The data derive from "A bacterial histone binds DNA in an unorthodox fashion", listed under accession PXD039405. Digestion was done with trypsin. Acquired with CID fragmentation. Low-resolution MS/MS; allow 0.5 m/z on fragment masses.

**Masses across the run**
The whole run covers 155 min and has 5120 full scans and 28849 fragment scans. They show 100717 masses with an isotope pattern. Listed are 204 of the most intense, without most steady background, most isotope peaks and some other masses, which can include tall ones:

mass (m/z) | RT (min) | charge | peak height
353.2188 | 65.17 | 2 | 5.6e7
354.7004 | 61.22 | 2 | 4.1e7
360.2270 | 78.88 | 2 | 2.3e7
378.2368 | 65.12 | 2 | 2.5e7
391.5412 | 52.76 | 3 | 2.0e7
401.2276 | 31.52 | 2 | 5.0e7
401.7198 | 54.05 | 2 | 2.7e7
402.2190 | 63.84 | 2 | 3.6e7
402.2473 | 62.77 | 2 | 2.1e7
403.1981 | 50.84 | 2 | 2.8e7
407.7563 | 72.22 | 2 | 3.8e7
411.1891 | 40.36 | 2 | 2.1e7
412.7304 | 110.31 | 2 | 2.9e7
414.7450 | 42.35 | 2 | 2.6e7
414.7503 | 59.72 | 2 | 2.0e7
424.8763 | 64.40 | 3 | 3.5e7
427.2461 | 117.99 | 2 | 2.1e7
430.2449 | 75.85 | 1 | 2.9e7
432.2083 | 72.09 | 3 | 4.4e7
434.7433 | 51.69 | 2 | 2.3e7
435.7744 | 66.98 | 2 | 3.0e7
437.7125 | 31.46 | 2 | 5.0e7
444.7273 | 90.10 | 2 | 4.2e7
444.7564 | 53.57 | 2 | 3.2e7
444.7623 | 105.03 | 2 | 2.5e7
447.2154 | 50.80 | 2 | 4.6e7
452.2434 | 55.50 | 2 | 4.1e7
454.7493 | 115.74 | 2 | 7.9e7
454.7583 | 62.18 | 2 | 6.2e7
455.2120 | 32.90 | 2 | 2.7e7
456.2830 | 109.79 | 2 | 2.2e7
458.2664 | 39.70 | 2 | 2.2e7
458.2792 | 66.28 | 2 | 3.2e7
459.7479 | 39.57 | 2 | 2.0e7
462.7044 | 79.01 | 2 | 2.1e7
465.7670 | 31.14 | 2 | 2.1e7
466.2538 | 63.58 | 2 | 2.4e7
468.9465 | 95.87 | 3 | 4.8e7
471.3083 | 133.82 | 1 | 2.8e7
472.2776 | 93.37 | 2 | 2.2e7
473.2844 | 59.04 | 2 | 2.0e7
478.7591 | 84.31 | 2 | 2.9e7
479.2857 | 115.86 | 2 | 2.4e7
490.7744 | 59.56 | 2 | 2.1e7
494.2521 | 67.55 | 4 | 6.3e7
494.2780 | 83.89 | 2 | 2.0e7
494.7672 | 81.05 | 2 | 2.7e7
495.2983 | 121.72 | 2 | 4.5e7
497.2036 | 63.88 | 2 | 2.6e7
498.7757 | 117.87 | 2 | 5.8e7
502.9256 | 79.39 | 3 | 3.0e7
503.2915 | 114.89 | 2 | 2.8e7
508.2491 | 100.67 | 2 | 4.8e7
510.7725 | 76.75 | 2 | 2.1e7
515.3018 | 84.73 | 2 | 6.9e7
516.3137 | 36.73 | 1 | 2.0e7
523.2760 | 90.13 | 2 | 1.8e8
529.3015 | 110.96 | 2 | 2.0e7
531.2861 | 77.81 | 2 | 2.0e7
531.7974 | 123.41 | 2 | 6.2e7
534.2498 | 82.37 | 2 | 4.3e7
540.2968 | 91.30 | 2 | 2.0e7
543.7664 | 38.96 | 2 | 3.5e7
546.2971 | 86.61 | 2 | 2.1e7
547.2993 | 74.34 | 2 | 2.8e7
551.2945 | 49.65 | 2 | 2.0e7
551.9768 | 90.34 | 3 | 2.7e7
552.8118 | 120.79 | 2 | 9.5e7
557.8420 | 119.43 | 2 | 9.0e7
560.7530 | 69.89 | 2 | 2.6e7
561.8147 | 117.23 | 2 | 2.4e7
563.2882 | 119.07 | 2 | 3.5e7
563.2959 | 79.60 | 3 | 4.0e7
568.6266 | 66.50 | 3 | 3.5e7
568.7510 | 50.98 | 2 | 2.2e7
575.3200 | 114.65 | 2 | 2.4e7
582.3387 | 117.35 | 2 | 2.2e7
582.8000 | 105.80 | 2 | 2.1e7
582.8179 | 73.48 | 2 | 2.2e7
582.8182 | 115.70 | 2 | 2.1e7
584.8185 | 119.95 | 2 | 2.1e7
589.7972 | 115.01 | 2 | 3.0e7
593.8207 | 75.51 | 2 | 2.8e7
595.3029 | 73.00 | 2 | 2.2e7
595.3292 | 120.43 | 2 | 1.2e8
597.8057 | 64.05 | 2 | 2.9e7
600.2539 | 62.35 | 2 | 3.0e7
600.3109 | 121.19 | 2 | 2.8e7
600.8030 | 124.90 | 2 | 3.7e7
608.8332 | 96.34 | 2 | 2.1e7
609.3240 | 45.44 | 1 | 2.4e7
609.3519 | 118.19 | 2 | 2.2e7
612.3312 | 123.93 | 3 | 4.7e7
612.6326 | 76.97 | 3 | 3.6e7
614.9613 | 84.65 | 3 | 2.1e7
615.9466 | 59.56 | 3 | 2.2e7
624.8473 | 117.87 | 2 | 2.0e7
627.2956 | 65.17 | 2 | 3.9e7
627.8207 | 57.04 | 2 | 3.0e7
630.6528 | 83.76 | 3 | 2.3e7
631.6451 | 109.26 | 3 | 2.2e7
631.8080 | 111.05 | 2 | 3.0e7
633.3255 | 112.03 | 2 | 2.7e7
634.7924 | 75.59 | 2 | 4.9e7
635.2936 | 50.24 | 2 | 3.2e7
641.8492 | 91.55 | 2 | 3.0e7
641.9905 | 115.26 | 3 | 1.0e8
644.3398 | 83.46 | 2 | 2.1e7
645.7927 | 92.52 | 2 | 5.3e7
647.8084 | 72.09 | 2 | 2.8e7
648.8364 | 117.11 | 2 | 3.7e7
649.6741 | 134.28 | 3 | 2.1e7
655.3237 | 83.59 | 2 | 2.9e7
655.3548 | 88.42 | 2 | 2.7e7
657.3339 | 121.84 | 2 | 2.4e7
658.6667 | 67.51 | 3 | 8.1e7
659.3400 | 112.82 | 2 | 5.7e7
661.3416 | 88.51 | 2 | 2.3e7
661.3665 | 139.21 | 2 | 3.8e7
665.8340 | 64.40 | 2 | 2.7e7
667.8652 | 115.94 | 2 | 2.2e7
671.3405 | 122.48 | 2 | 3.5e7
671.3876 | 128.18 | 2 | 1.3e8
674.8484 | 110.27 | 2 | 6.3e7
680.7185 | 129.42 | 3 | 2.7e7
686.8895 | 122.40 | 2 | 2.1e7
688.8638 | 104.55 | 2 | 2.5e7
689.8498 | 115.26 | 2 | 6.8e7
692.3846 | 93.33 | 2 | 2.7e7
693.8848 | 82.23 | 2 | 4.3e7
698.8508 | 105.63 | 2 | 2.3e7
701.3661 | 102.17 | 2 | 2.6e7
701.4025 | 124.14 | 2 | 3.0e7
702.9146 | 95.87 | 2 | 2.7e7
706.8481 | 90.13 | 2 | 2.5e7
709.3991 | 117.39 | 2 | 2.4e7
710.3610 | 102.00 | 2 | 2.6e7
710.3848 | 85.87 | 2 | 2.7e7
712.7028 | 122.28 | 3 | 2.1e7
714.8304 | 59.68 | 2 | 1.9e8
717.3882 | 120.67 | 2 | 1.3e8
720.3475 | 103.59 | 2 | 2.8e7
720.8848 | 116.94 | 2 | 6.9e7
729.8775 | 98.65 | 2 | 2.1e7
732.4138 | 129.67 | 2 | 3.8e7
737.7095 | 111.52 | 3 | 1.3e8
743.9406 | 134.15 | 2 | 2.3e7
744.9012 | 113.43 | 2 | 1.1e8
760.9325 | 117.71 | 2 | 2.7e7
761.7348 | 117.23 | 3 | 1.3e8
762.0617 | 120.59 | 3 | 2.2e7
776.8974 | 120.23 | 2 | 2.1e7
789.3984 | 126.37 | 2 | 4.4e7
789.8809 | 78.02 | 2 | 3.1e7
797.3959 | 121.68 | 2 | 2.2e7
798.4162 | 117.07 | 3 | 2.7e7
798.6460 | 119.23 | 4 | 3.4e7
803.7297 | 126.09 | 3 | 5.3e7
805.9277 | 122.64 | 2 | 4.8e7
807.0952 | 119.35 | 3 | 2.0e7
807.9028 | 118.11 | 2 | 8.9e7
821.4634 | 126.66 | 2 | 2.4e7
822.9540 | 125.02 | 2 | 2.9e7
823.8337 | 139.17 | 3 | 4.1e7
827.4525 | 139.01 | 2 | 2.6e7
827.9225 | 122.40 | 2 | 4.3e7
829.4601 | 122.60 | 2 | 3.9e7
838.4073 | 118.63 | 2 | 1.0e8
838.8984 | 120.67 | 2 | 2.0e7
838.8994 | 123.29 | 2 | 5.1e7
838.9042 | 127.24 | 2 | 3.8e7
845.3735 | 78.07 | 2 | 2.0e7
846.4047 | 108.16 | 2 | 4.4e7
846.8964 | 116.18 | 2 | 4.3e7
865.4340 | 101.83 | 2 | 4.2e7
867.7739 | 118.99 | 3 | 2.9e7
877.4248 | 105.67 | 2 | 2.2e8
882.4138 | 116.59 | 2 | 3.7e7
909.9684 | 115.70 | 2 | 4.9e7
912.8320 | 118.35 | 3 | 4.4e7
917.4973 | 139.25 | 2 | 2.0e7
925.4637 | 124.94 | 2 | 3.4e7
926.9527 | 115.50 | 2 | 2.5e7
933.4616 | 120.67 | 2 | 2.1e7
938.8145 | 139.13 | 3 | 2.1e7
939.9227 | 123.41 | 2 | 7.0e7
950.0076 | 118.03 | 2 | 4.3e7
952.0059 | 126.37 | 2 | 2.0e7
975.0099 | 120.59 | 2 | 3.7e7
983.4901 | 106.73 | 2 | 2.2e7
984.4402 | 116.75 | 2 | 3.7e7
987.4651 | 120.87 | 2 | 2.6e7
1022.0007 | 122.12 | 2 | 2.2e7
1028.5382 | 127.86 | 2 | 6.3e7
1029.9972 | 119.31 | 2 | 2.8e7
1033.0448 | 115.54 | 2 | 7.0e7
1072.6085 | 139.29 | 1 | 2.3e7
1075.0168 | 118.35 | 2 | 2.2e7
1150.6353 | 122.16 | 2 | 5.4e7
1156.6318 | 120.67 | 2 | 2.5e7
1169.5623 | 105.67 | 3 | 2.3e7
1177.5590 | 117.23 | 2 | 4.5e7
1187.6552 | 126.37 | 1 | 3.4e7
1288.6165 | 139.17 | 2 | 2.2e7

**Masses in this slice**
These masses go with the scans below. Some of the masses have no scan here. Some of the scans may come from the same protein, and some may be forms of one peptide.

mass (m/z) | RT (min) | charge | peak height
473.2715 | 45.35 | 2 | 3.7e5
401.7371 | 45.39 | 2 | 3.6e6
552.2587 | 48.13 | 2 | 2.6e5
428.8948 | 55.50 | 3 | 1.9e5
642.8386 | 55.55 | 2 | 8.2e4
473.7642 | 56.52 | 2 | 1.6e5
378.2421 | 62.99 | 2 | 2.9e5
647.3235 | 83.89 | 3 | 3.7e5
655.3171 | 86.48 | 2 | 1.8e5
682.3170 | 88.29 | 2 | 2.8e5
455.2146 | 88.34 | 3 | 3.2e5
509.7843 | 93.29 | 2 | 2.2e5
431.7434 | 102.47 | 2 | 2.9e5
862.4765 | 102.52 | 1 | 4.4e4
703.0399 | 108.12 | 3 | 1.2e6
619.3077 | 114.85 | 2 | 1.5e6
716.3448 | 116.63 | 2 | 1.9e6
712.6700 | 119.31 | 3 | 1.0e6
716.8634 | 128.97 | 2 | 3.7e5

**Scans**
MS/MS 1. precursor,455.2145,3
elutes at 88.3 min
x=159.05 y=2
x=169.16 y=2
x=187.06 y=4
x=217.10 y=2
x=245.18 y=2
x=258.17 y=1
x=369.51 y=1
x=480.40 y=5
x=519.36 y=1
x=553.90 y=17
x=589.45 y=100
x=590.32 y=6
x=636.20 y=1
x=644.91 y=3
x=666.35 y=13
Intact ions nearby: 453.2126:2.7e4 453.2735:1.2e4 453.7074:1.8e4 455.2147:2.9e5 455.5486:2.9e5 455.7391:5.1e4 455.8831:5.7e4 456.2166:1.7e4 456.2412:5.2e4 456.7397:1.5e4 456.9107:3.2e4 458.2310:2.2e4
Candidate peptides:
  GEAFDAHNFLDK 0.90
Peak labels:
ion	m/z
y8++	480.40
y9++	553.90
y10++	589.45
b2	187.06
b3	258.17
y11-H2O++	644.91
a2	159.05

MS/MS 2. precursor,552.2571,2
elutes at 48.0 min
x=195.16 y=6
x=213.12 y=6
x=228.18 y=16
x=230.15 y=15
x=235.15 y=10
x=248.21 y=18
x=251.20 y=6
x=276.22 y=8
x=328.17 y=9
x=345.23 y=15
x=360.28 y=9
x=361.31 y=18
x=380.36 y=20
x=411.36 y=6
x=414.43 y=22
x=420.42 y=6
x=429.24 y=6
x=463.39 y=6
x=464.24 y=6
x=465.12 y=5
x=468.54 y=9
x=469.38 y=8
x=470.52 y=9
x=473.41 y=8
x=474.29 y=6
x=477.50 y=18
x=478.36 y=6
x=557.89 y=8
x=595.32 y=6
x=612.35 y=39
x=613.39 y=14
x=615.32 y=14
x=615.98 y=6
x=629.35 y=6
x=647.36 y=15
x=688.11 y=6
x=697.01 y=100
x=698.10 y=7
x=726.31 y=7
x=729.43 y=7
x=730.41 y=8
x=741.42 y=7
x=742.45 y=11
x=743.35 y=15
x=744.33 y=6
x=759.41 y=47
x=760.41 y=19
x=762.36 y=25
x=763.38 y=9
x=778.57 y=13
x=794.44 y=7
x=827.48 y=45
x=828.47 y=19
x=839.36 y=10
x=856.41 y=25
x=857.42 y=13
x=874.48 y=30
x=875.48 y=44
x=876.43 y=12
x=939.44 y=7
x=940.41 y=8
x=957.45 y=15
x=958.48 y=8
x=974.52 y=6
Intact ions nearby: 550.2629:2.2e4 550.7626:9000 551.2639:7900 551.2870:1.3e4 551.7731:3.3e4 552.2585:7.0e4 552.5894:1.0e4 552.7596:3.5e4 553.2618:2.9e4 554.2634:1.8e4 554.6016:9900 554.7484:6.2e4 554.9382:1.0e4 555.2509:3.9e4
Candidate peptides:
  DNDFNHLTK 0.90
Peak labels:
ion	m/z
y2	248.21
y3	361.31
y5	612.35
y6	759.41
y6++	380.36
y7	874.48
b2	230.15
b3	345.23
b6	743.35
b7	856.41
b8	957.45
y5-NH3	595.32
y6-H2O	741.42
y6-NH3	742.45
b2-NH3	213.12
b3-NH3	328.17
b6-NH3	726.31
b7-NH3	839.36
b8-H2O	939.44
b8-NH3	940.41
y5 13C	613.39
b6 13C	744.33
y6 13C	760.41
b8 13C	958.48

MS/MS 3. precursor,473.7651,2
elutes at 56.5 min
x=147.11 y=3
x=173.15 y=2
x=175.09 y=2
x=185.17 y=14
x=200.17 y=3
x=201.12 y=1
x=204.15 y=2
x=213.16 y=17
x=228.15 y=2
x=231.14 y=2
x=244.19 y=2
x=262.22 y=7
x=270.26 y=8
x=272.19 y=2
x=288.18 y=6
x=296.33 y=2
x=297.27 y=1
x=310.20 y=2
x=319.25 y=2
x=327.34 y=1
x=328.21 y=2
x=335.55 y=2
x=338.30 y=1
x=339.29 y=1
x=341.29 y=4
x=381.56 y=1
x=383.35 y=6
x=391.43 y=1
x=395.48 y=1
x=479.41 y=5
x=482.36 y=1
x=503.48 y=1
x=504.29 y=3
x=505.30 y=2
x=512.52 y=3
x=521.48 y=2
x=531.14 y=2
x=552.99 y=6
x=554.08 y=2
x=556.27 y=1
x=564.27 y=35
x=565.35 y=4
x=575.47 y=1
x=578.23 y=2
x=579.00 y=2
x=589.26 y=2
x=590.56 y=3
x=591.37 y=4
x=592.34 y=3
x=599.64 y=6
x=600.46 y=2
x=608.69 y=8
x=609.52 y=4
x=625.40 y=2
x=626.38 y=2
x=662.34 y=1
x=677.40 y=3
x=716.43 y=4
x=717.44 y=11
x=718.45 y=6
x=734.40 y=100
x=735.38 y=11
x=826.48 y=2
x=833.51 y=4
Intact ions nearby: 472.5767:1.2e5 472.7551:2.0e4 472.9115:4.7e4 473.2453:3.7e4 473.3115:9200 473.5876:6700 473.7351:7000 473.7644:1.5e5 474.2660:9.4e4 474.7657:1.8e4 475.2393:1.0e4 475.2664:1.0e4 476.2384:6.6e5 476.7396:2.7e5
Candidate peptides:
  IVGITGSN(deam)GK 0.95
Peak labels:
ion	m/z
y1	147.11
y2	204.15
y6	564.27
y7	677.40
y8	734.40
y9	833.51
b2	213.16
b3	270.26
b4	383.35
y8-H2O	716.43
y8-NH3	717.44
a2	185.17
y6 13C	565.35
y8-NH3 13C	718.45
y8 13C	735.38

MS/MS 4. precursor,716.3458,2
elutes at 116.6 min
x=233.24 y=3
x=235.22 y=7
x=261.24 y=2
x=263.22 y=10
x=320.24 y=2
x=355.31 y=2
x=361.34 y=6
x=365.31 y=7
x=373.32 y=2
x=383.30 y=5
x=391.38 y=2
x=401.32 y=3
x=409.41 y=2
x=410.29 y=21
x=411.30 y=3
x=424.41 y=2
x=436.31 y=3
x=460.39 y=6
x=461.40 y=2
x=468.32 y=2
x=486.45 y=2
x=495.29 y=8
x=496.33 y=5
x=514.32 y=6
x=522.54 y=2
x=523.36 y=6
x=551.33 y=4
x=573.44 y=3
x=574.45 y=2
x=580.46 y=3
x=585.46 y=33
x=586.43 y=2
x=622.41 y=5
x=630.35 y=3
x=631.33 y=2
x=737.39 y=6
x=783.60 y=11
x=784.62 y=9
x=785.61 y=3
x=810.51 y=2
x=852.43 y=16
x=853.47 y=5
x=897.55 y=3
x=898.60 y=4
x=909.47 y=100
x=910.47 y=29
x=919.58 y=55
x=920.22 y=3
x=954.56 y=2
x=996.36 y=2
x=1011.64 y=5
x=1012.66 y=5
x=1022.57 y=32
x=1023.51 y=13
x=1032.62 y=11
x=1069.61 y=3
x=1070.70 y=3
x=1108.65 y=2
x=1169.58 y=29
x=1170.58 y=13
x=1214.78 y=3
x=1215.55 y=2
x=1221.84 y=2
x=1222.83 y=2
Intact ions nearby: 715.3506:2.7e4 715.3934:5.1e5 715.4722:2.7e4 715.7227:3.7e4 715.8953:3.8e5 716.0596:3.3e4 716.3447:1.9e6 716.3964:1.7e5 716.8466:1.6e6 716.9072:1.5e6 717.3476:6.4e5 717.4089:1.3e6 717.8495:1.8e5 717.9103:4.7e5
Candidate peptides:
  VYFIGDDADAFAK 0.99
Peak labels:
ion	m/z
y3	365.31
y4	436.31
y5	551.33
y6	622.41
y7	737.39
y8	852.43
y9	909.47
y10	1022.57
y11	1169.58
y11++	585.46
b2	263.22
b3	410.29
b4	523.36
b5	580.46
b7	810.51
a2	235.22
a4	495.29
b3 13C	411.30
y9 13C	910.47
y10 13C	1023.51
y11 13C	1170.58

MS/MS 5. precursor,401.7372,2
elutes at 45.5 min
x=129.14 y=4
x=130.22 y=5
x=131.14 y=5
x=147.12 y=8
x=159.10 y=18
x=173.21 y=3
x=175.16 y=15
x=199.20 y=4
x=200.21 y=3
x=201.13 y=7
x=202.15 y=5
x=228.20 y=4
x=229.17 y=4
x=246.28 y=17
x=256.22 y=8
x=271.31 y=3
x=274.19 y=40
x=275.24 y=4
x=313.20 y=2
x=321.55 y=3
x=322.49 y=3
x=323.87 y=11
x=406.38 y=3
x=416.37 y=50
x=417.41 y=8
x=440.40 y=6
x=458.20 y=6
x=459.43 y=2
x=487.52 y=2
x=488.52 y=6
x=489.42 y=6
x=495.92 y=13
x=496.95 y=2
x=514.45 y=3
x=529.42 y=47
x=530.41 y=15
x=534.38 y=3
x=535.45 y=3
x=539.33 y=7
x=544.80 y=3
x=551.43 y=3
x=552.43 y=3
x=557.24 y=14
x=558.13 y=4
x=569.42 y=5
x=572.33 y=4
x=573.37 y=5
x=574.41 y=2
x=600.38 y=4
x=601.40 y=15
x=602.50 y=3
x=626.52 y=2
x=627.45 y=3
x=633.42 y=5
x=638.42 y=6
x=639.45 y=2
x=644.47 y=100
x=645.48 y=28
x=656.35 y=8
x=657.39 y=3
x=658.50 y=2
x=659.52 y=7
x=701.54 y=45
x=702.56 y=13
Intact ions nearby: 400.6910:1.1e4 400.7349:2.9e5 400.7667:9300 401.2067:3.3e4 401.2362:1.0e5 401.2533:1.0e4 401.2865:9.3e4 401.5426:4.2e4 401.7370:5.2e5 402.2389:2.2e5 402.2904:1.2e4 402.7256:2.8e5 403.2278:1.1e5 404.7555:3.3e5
Candidate peptides:
  TGDIAVVK 0.99
Peak labels:
ion	m/z
y1	147.12
y2	246.28
y4	416.37
y5	529.42
y6	644.47
y7	701.54
b2	159.10
b3	274.19
b5	458.20
b6	557.24
b7	656.35
y1-H2O	129.14
y2-H2O	228.20
y2-NH3	229.17
y6-H2O	626.52
y6-NH3	627.45
b3-H2O	256.22
b6-H2O	539.33
b7-H2O	638.42
y4 13C	417.41
y5 13C	530.41
b6 13C	558.13
b7-H2O 13C	639.45
y6 13C	645.48
b7 13C	657.39
y7 13C	702.56

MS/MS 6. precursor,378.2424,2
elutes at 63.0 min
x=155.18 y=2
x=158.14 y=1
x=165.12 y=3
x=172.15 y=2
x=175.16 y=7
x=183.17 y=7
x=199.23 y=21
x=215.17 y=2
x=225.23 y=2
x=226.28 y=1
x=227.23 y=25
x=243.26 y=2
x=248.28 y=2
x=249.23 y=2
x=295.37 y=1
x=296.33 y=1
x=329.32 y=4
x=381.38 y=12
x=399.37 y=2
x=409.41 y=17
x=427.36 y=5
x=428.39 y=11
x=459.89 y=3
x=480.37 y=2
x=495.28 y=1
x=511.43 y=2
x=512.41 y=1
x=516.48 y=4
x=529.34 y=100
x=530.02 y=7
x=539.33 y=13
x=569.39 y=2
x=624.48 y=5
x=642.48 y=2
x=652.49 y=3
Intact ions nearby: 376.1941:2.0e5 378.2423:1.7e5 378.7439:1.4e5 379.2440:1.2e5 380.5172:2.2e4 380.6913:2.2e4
Candidate peptides:
  LLTVPGR 0.98
Peak labels:
ion	m/z
y1	175.16
y3	329.32
y4	428.39
y5	529.34
b2	227.23
b4	427.36
y2-NH3	215.17
y5-H2O	511.43
y6-H2O	624.48
b4-H2O	409.41
a2	199.23

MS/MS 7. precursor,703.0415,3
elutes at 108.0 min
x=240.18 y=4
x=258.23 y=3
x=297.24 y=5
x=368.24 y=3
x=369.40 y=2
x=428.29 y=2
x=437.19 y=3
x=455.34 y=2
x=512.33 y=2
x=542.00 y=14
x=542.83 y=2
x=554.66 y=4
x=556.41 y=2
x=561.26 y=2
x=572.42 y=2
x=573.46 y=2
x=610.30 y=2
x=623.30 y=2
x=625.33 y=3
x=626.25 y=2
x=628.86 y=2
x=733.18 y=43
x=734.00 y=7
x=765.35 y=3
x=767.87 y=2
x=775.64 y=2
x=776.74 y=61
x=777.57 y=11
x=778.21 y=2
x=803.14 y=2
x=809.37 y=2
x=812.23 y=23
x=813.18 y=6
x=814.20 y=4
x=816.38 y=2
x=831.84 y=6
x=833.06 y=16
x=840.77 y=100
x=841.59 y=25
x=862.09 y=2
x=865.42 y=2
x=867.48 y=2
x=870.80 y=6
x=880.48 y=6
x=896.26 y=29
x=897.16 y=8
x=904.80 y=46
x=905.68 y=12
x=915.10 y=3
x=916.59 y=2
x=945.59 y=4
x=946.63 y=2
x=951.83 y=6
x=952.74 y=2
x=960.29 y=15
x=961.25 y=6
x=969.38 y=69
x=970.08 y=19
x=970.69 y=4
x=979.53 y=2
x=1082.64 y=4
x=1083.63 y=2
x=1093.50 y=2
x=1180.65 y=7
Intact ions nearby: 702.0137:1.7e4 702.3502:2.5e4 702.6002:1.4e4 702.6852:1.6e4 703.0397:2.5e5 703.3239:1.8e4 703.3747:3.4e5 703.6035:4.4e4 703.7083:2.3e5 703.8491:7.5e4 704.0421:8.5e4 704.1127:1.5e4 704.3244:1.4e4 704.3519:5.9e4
Candidate peptides:
  AVEQGASGLLVHEENALIEK 0.99
Peak labels:
ion	m/z
y7	816.38
y8	945.59
y9	1082.64
y13++	733.18
y14++	776.74
y15++	812.23
y16++	840.77
y17++	904.80
y18++	969.38
b4	428.29
y2-H2O	258.23
y18-H2O++	960.29
b7-H2O	625.33
y9++ or y15+++	542.00
y8 13C	946.63
y9 13C	1083.63

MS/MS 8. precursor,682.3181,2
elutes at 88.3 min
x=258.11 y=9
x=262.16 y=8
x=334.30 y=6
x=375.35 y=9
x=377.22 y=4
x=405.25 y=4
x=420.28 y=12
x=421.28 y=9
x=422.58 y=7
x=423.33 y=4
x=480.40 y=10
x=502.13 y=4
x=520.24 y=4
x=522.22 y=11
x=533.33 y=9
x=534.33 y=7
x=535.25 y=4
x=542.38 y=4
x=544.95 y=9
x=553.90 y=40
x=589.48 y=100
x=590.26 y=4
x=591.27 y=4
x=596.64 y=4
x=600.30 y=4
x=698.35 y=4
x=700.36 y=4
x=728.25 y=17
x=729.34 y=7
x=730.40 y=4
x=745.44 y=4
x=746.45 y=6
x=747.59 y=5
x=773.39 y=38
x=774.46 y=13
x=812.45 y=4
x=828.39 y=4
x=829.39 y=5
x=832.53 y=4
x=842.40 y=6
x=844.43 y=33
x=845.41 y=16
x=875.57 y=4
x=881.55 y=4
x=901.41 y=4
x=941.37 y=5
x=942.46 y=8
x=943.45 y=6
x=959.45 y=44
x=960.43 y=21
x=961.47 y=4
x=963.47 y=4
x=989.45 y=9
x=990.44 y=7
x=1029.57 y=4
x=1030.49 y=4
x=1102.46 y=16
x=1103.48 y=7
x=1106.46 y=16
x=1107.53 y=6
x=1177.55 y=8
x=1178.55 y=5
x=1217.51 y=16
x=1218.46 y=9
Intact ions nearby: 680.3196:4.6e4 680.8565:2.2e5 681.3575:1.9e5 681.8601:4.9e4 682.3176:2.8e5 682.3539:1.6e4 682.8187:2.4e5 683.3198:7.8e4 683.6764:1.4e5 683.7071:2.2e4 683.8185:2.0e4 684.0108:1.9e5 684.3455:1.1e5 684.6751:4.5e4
The same neutral mass as scan 1, at another charge and at about the same time. The peaks in common include scan 1's b3, y8++, y9++ and y10++.
Candidate peptides:
  GEAFDAHNFLDK 0.99
Peak labels:
ion	m/z
y2	262.16
y3	375.35
y4	522.22
y6	773.39
y7	844.43
y8	959.45
y8++	480.40
y9	1106.46
y9++	553.90
y10	1177.55
y10++	589.48
b3	258.11
b4	405.25
b5	520.24
b6	591.27
b7	728.25
b8	842.40
b9	989.45
b10	1102.46
b11	1217.51
y8-H2O	941.37
y8-NH3	942.46
y9-H2O++	544.95
b5-H2O	502.13
a4	377.22
b7 13C	729.34
y6 13C	774.46
y7 13C	845.41
y8-NH3 13C	943.45
y8 13C	960.43
b9 13C	990.44
b10 13C	1103.48
y9 13C	1107.53
y10 13C	1178.55
b11 13C	1218.46

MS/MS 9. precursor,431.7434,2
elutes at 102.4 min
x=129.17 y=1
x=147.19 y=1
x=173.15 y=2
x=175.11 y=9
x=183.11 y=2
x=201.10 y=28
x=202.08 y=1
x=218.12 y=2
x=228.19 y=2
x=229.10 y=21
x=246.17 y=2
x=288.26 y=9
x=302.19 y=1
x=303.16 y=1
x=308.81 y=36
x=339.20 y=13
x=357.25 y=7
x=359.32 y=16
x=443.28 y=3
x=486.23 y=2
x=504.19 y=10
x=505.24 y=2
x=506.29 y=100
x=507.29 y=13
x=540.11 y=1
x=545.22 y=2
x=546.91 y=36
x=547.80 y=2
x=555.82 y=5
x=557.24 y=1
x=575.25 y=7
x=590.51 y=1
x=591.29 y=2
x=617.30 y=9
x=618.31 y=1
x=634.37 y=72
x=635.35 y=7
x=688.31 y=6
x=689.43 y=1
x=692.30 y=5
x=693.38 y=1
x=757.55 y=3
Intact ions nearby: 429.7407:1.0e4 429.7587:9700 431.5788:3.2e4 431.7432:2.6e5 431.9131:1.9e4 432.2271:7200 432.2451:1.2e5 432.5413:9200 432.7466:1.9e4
Candidate peptides:
  DLQFALR 0.99
Peak labels:
ion	m/z
y1	175.11
y2	288.26
y3	359.32
y4	506.29
y5	634.37
b2	229.10
b3	357.25
b4	504.19
b5	575.25
b6	688.31
y5-NH3	617.30
b3-H2O	339.20
a2	201.10
b4 13C	505.24
y4 13C	507.29
y5-NH3 13C	618.31
y5 13C	635.35
b6 13C	689.43

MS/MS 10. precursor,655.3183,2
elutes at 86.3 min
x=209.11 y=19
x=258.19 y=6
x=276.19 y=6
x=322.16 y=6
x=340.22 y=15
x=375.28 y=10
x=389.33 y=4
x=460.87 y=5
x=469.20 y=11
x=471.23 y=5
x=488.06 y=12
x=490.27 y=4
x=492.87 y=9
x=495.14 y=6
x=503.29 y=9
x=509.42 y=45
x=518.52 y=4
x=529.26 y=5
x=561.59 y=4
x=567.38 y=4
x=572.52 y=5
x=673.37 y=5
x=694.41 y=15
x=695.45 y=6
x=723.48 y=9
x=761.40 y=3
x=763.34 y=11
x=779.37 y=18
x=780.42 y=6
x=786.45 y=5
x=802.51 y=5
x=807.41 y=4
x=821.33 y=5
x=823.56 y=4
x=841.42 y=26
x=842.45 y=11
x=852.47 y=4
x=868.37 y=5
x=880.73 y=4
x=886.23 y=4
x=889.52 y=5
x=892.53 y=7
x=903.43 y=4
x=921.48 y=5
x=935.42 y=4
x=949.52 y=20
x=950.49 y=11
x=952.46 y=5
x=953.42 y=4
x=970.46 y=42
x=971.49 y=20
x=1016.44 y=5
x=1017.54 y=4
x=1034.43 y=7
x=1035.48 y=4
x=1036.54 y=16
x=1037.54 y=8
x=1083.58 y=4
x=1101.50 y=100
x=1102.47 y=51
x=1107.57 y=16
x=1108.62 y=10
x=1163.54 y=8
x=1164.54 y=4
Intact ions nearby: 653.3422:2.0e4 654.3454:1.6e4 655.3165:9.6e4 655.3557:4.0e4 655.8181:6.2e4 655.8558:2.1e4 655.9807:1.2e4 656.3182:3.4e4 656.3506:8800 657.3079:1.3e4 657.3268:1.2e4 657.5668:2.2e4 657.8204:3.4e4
Candidate peptides:
  AHMEFFGTIEK 0.99
Peak labels:
ion	m/z
y2	276.19
y3	389.33
y4	490.27
y6	694.41
y7	841.42
y8	970.46
y9	1101.50
b2	209.11
b3	340.22
b4	469.20
b6	763.34
b8	921.48
b9	1034.43
b10	1163.54
y2-H2O	258.19
y5-H2O	529.26
y8-H2O	952.46
y9-H2O	1083.58
b3-H2O	322.16
b8-H2O	903.43
b9-H2O	1016.44
y6 13C	695.45
y7 13C	842.45
y8 13C	971.49
b9 13C	1035.48
y9 13C	1102.47
b10 13C	1164.54

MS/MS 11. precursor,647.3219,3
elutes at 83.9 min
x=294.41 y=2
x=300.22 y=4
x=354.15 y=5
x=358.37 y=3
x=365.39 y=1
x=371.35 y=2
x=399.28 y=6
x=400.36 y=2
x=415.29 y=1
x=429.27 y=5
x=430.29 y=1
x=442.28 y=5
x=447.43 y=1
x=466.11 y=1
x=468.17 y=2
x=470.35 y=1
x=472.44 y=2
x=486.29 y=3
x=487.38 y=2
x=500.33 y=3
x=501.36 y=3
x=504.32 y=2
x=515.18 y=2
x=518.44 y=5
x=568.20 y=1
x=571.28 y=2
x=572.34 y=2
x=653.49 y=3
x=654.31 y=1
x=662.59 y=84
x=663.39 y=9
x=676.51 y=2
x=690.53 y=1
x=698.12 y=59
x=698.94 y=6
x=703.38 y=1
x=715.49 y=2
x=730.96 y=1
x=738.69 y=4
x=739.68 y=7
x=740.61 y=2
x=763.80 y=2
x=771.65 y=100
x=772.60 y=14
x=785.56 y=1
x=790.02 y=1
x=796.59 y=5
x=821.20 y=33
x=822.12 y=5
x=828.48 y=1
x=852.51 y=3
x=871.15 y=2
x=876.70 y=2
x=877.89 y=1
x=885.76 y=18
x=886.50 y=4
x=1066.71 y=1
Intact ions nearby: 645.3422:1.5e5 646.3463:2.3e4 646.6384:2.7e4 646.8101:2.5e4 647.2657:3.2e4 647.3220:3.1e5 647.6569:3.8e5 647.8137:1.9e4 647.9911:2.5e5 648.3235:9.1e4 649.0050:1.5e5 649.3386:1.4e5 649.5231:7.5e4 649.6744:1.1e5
Candidate peptides:
  GIEVFAPASTDNPHEVTR 0.99
Peak labels:
ion	m/z
y4	504.32
y7	852.51
y12++	662.59
y13++	698.12
y14++	771.65
y15++	821.20
y16++	885.76
b3	300.22
b4	399.28
y4-H2O	486.29
y12-H2O++	653.49
a5	518.44
b4 13C	400.36

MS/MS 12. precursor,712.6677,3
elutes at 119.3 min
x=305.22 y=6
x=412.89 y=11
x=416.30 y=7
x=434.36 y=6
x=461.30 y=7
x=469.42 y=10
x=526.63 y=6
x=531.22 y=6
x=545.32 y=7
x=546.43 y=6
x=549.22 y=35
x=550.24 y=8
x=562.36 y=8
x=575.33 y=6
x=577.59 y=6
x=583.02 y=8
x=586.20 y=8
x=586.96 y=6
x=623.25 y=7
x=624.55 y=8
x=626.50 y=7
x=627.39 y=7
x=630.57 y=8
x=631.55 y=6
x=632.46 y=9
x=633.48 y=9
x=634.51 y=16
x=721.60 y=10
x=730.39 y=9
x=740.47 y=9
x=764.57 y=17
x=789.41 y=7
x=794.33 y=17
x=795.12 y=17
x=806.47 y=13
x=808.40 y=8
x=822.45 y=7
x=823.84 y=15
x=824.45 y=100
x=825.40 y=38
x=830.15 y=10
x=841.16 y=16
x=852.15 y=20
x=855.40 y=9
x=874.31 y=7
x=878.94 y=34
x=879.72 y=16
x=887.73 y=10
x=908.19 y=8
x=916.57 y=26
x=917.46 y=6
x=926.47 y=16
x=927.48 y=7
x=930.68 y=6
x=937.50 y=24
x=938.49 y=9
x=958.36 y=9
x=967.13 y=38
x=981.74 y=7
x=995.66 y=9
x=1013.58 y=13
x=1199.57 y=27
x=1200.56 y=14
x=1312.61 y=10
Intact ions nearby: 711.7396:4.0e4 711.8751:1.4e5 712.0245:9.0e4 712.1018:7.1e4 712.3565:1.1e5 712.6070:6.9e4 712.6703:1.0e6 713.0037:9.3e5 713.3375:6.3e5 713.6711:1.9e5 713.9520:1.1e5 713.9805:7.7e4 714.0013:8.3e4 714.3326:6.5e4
Candidate peptides:
  NDIHFLDASGELFQDETGK 0.99
Peak labels:
ion	m/z
y3	305.22
y4	434.36
y5	549.22
y7	824.45
y7++	412.89
y8	937.50
y8++	469.42
y10++	562.36
b5	627.39
b6	740.47
b7	855.40
b8	926.47
b9	1013.58
b11	1199.57
b12	1312.61
b13++	730.39
b14++	794.33
b15++	852.15
b16++	916.57
b17++	967.13
b18++	995.66
y4-H2O	416.30
y5-H2O	531.22
y7-H2O	806.47
y12-H2O++	632.46
b13-H2O++	721.60
y5 13C	550.24
y7 13C	825.40
b8 13C	927.48
y8 13C	938.49
b11 13C	1200.56

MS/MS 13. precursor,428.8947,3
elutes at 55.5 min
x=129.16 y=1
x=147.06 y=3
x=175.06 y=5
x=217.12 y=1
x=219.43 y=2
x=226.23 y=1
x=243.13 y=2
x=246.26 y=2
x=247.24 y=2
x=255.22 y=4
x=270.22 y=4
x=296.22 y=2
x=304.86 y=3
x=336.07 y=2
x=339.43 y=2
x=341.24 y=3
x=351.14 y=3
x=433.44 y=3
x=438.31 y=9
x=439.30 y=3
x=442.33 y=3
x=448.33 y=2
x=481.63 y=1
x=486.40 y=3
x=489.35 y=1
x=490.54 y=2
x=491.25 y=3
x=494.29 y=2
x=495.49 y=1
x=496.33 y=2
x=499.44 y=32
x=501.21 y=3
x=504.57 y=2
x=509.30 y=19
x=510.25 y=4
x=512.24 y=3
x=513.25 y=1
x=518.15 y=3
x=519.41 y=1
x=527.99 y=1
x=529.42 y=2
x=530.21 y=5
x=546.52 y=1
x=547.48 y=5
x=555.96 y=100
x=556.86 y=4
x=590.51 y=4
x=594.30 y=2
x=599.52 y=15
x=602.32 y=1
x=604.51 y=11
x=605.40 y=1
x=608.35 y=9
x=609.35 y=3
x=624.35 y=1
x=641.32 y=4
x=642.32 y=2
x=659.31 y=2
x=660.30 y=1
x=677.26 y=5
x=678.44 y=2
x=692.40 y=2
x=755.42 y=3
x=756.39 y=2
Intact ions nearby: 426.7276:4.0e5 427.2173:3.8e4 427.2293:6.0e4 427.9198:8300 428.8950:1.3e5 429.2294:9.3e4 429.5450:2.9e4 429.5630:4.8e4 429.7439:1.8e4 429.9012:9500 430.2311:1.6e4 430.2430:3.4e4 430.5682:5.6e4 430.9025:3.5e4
Candidate peptides:
  SSLNQFVAPHGK 0.99
Peak labels:
ion	m/z
y3	341.24
y4	438.31
y5	509.30
y5++	255.22
y6	608.35
y6++	304.86
y7	755.42
y8++	442.33
y9++	499.44
y10++	555.96
y11++	599.52
b2	175.06
b5	530.21
b6	677.26
y5-H2O	491.25
b3-H2O	270.22
b5-H2O	512.24
b6-H2O	659.31
y4 13C	439.30
y5 13C	510.25
y6 13C	609.35
b6 13C	678.44
y7 13C	756.39

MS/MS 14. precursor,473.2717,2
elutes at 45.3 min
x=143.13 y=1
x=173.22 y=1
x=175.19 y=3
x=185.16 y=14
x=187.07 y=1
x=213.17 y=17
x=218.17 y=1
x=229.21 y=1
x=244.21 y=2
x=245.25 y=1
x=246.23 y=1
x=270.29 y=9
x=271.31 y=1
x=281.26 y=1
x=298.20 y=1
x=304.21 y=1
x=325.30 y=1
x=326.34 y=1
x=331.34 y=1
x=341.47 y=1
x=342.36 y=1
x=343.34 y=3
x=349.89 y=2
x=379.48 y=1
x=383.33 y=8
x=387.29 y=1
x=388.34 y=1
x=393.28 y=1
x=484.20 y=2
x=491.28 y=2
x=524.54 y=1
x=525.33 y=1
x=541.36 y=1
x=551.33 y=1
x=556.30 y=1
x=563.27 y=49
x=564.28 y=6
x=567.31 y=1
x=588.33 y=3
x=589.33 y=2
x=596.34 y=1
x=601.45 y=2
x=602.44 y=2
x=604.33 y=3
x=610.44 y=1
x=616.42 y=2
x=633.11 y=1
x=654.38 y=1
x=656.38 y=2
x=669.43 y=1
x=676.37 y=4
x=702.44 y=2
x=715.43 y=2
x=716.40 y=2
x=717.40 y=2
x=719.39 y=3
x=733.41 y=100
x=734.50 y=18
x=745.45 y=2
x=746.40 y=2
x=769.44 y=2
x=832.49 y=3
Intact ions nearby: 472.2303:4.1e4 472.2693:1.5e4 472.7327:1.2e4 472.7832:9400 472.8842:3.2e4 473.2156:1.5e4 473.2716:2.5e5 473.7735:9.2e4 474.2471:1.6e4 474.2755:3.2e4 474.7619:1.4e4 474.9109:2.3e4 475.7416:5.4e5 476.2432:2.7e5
Against scan 3, the neutral mass is about 0.99 Da lighter. Shared peaks include scan 3's b2, b3 and b4.
Candidate peptides:
  IVGITGSNGK 0.90
Peak labels:
ion	m/z
y6	563.27
y7	676.37
y8	733.41
y9	832.49
b2	213.17
b3	270.29
b4	383.33
b5	484.20
a2	185.16
y6 13C	564.28
y8 13C	734.50

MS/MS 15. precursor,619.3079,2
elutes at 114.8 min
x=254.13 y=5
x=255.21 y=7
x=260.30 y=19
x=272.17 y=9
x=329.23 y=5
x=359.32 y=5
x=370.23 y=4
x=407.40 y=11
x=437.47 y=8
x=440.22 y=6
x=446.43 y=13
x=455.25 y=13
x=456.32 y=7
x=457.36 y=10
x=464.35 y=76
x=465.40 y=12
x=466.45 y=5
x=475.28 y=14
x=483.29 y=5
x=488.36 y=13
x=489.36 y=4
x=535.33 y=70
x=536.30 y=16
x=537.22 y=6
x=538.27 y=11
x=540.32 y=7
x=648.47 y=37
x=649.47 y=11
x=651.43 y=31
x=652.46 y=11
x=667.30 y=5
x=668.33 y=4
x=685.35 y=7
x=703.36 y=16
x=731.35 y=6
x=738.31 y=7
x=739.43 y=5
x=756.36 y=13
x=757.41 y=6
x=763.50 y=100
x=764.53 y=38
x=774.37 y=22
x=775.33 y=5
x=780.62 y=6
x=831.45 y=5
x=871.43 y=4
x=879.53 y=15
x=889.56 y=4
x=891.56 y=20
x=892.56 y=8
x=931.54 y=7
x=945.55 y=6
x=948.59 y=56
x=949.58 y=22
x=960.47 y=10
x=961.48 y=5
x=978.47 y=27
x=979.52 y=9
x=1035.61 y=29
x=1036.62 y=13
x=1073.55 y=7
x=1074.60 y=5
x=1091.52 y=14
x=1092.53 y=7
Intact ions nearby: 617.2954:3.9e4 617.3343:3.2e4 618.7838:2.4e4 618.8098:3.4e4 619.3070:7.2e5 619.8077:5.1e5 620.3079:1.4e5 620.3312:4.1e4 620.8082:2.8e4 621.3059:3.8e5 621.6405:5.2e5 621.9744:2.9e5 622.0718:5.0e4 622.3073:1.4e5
Candidate peptides:
  DSSGQDLAGFLK 0.99
Peak labels:
ion	m/z
y2	260.30
y3	407.40
y4	464.35
y5	535.33
y6	648.47
y7	763.50
y8	891.56
y9	948.59
y10	1035.61
b5	475.28
b7	703.36
b8	774.37
b9	831.45
b10	978.47
b11	1091.52
y9-NH3	931.54
b3-H2O	272.17
b4-H2O	329.23
b5-H2O	457.36
b7-H2O	685.35
b8-H2O	756.36
b10-H2O	960.47
b11-H2O	1073.55
y8++ or y4-H2O	446.43
y4 13C	465.40
y5 13C	536.30
y6 13C	649.47
y7 13C	764.53
b8 13C	775.33
y8 13C	892.56
y9 13C	949.58
b10 13C	979.52
y10 13C	1036.62
b11 13C	1092.53

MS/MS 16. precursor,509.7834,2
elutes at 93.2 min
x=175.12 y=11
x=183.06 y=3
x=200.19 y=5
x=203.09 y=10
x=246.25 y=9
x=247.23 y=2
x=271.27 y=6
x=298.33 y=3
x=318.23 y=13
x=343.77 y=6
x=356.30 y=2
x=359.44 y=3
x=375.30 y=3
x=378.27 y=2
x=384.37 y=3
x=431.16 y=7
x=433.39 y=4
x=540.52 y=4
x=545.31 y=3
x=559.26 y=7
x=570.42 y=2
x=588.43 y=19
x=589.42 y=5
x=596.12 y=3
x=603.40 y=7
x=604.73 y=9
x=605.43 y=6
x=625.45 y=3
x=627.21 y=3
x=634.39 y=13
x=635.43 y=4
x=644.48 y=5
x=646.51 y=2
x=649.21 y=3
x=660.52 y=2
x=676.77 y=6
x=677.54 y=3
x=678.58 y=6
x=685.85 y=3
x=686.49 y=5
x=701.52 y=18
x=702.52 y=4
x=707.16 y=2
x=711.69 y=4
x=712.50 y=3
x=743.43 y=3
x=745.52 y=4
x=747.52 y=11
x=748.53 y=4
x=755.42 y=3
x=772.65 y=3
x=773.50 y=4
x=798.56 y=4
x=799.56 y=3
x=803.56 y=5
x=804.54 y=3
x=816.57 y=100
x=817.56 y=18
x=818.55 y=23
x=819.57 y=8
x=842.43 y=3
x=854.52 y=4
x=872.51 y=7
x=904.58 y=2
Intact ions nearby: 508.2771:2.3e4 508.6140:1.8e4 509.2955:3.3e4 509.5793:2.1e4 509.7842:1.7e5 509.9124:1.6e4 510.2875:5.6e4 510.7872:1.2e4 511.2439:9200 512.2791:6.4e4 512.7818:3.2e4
Candidate peptides:
  AMDLQTIVK 0.99
Peak labels:
ion	m/z
y2	246.25
y3	359.44
y5	588.43
y6	701.52
y7	816.57
b2	203.09
b3	318.23
b4	431.16
b5	559.26
b7	773.50
b8	872.51
y5-H2O	570.42
y7-H2O	798.56
b7-H2O	755.42
b8-H2O	854.52
a2	175.12
y5 13C	589.42
y6 13C	702.52
y7 13C	817.56

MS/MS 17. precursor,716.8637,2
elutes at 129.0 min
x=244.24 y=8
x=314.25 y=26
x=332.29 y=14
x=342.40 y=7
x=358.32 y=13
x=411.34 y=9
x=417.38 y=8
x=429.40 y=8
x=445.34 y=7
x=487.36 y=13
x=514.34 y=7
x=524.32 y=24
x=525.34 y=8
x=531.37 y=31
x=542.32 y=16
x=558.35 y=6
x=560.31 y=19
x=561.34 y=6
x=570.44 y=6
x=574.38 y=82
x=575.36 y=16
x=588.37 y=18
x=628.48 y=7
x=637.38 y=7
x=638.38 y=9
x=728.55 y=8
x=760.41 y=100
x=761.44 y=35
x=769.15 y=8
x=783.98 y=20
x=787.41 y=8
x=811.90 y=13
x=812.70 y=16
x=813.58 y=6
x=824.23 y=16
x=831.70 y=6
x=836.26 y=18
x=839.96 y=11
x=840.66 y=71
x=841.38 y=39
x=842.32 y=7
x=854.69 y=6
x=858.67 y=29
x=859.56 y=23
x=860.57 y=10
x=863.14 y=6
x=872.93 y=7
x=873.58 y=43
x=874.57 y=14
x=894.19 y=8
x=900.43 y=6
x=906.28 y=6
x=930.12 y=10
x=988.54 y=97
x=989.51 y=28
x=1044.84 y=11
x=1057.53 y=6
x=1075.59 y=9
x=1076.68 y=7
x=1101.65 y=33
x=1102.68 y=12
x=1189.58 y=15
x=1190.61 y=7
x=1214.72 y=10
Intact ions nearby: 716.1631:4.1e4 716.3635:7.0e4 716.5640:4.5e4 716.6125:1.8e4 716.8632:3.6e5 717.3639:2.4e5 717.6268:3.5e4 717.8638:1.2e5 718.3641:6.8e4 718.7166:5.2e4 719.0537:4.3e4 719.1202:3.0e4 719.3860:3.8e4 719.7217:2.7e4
Candidate peptides:
  MSLLDLWSENPK 0.99
Peak labels:
ion	m/z
y2	244.24
y3	358.32
y4	487.36
y5	574.38
y6	760.41
y7	873.58
y8	988.54
y9	1101.65
y10	1214.72
b3	332.29
b4	445.34
b5	560.31
b7	859.56
b9	1075.59
b10	1189.58
b3-H2O	314.25
b5-H2O	542.32
b9-H2O	1057.53
a4	417.38
b5 13C	561.34
y5 13C	575.36
y6 13C	761.44
b7 13C	860.57
y7 13C	874.57
y8 13C	989.51
b9 13C	1076.68
y9 13C	1102.68
b10 13C	1190.61

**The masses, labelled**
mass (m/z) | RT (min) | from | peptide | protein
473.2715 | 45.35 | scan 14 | IVGITGSNGK | murF
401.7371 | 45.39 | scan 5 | TGDIAVVK | murF
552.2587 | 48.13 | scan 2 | DNDFNHLTK | hyuA
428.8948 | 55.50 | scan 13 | SSLNQFVAPHGK | hyuA
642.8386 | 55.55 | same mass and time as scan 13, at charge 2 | SSLNQFVAPHGK | hyuA
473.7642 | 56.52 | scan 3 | IVGITGSN(deam)GK | murF
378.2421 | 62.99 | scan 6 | LLTVPGR | murF
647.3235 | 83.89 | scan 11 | GIEVFAPASTDNPHEVTR | hyuA
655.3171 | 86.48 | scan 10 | AHMEFFGTIEK | murF
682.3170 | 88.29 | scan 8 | GEAFDAHNFLDK | murF
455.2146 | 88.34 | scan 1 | GEAFDAHNFLDK | murF
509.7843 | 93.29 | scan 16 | AMDLQTIVK | murF
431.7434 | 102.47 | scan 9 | DLQFALR | hyuA
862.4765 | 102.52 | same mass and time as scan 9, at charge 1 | DLQFALR | hyuA
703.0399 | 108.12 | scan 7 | AVEQGASGLLVHEENALIEK | murF
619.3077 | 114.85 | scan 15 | DSSGQDLAGFLK | murF
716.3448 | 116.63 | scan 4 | VYFIGDDADAFAK | murF
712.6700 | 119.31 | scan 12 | NDIHFLDASGELFQDETGK | hyuA
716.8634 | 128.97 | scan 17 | MSLLDLWSENPK | hyuA

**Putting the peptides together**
- Scans 1, 3, 4, 5, 6, 7, 8, 10, 14, 15 and 16: 9 peptides of UDP-N-acetylmuramoyl-tripeptide--D-alanyl-D-alanine ligase (murF, Q6MIF5). These scans cover residues 3-11, 46-77, 109-118, 194-204, 360-366, 400-412 and 431-450 of its 473 residues.
- Scans 2, 9, 11, 12, 13 and 17: 6 peptides of Hydantoin utilization protein (hyuA, Q6MP10). These scans cover residues 41-52, 100-106, 164-181, 213-231, 329-340 and 374-382 of its 450 residues.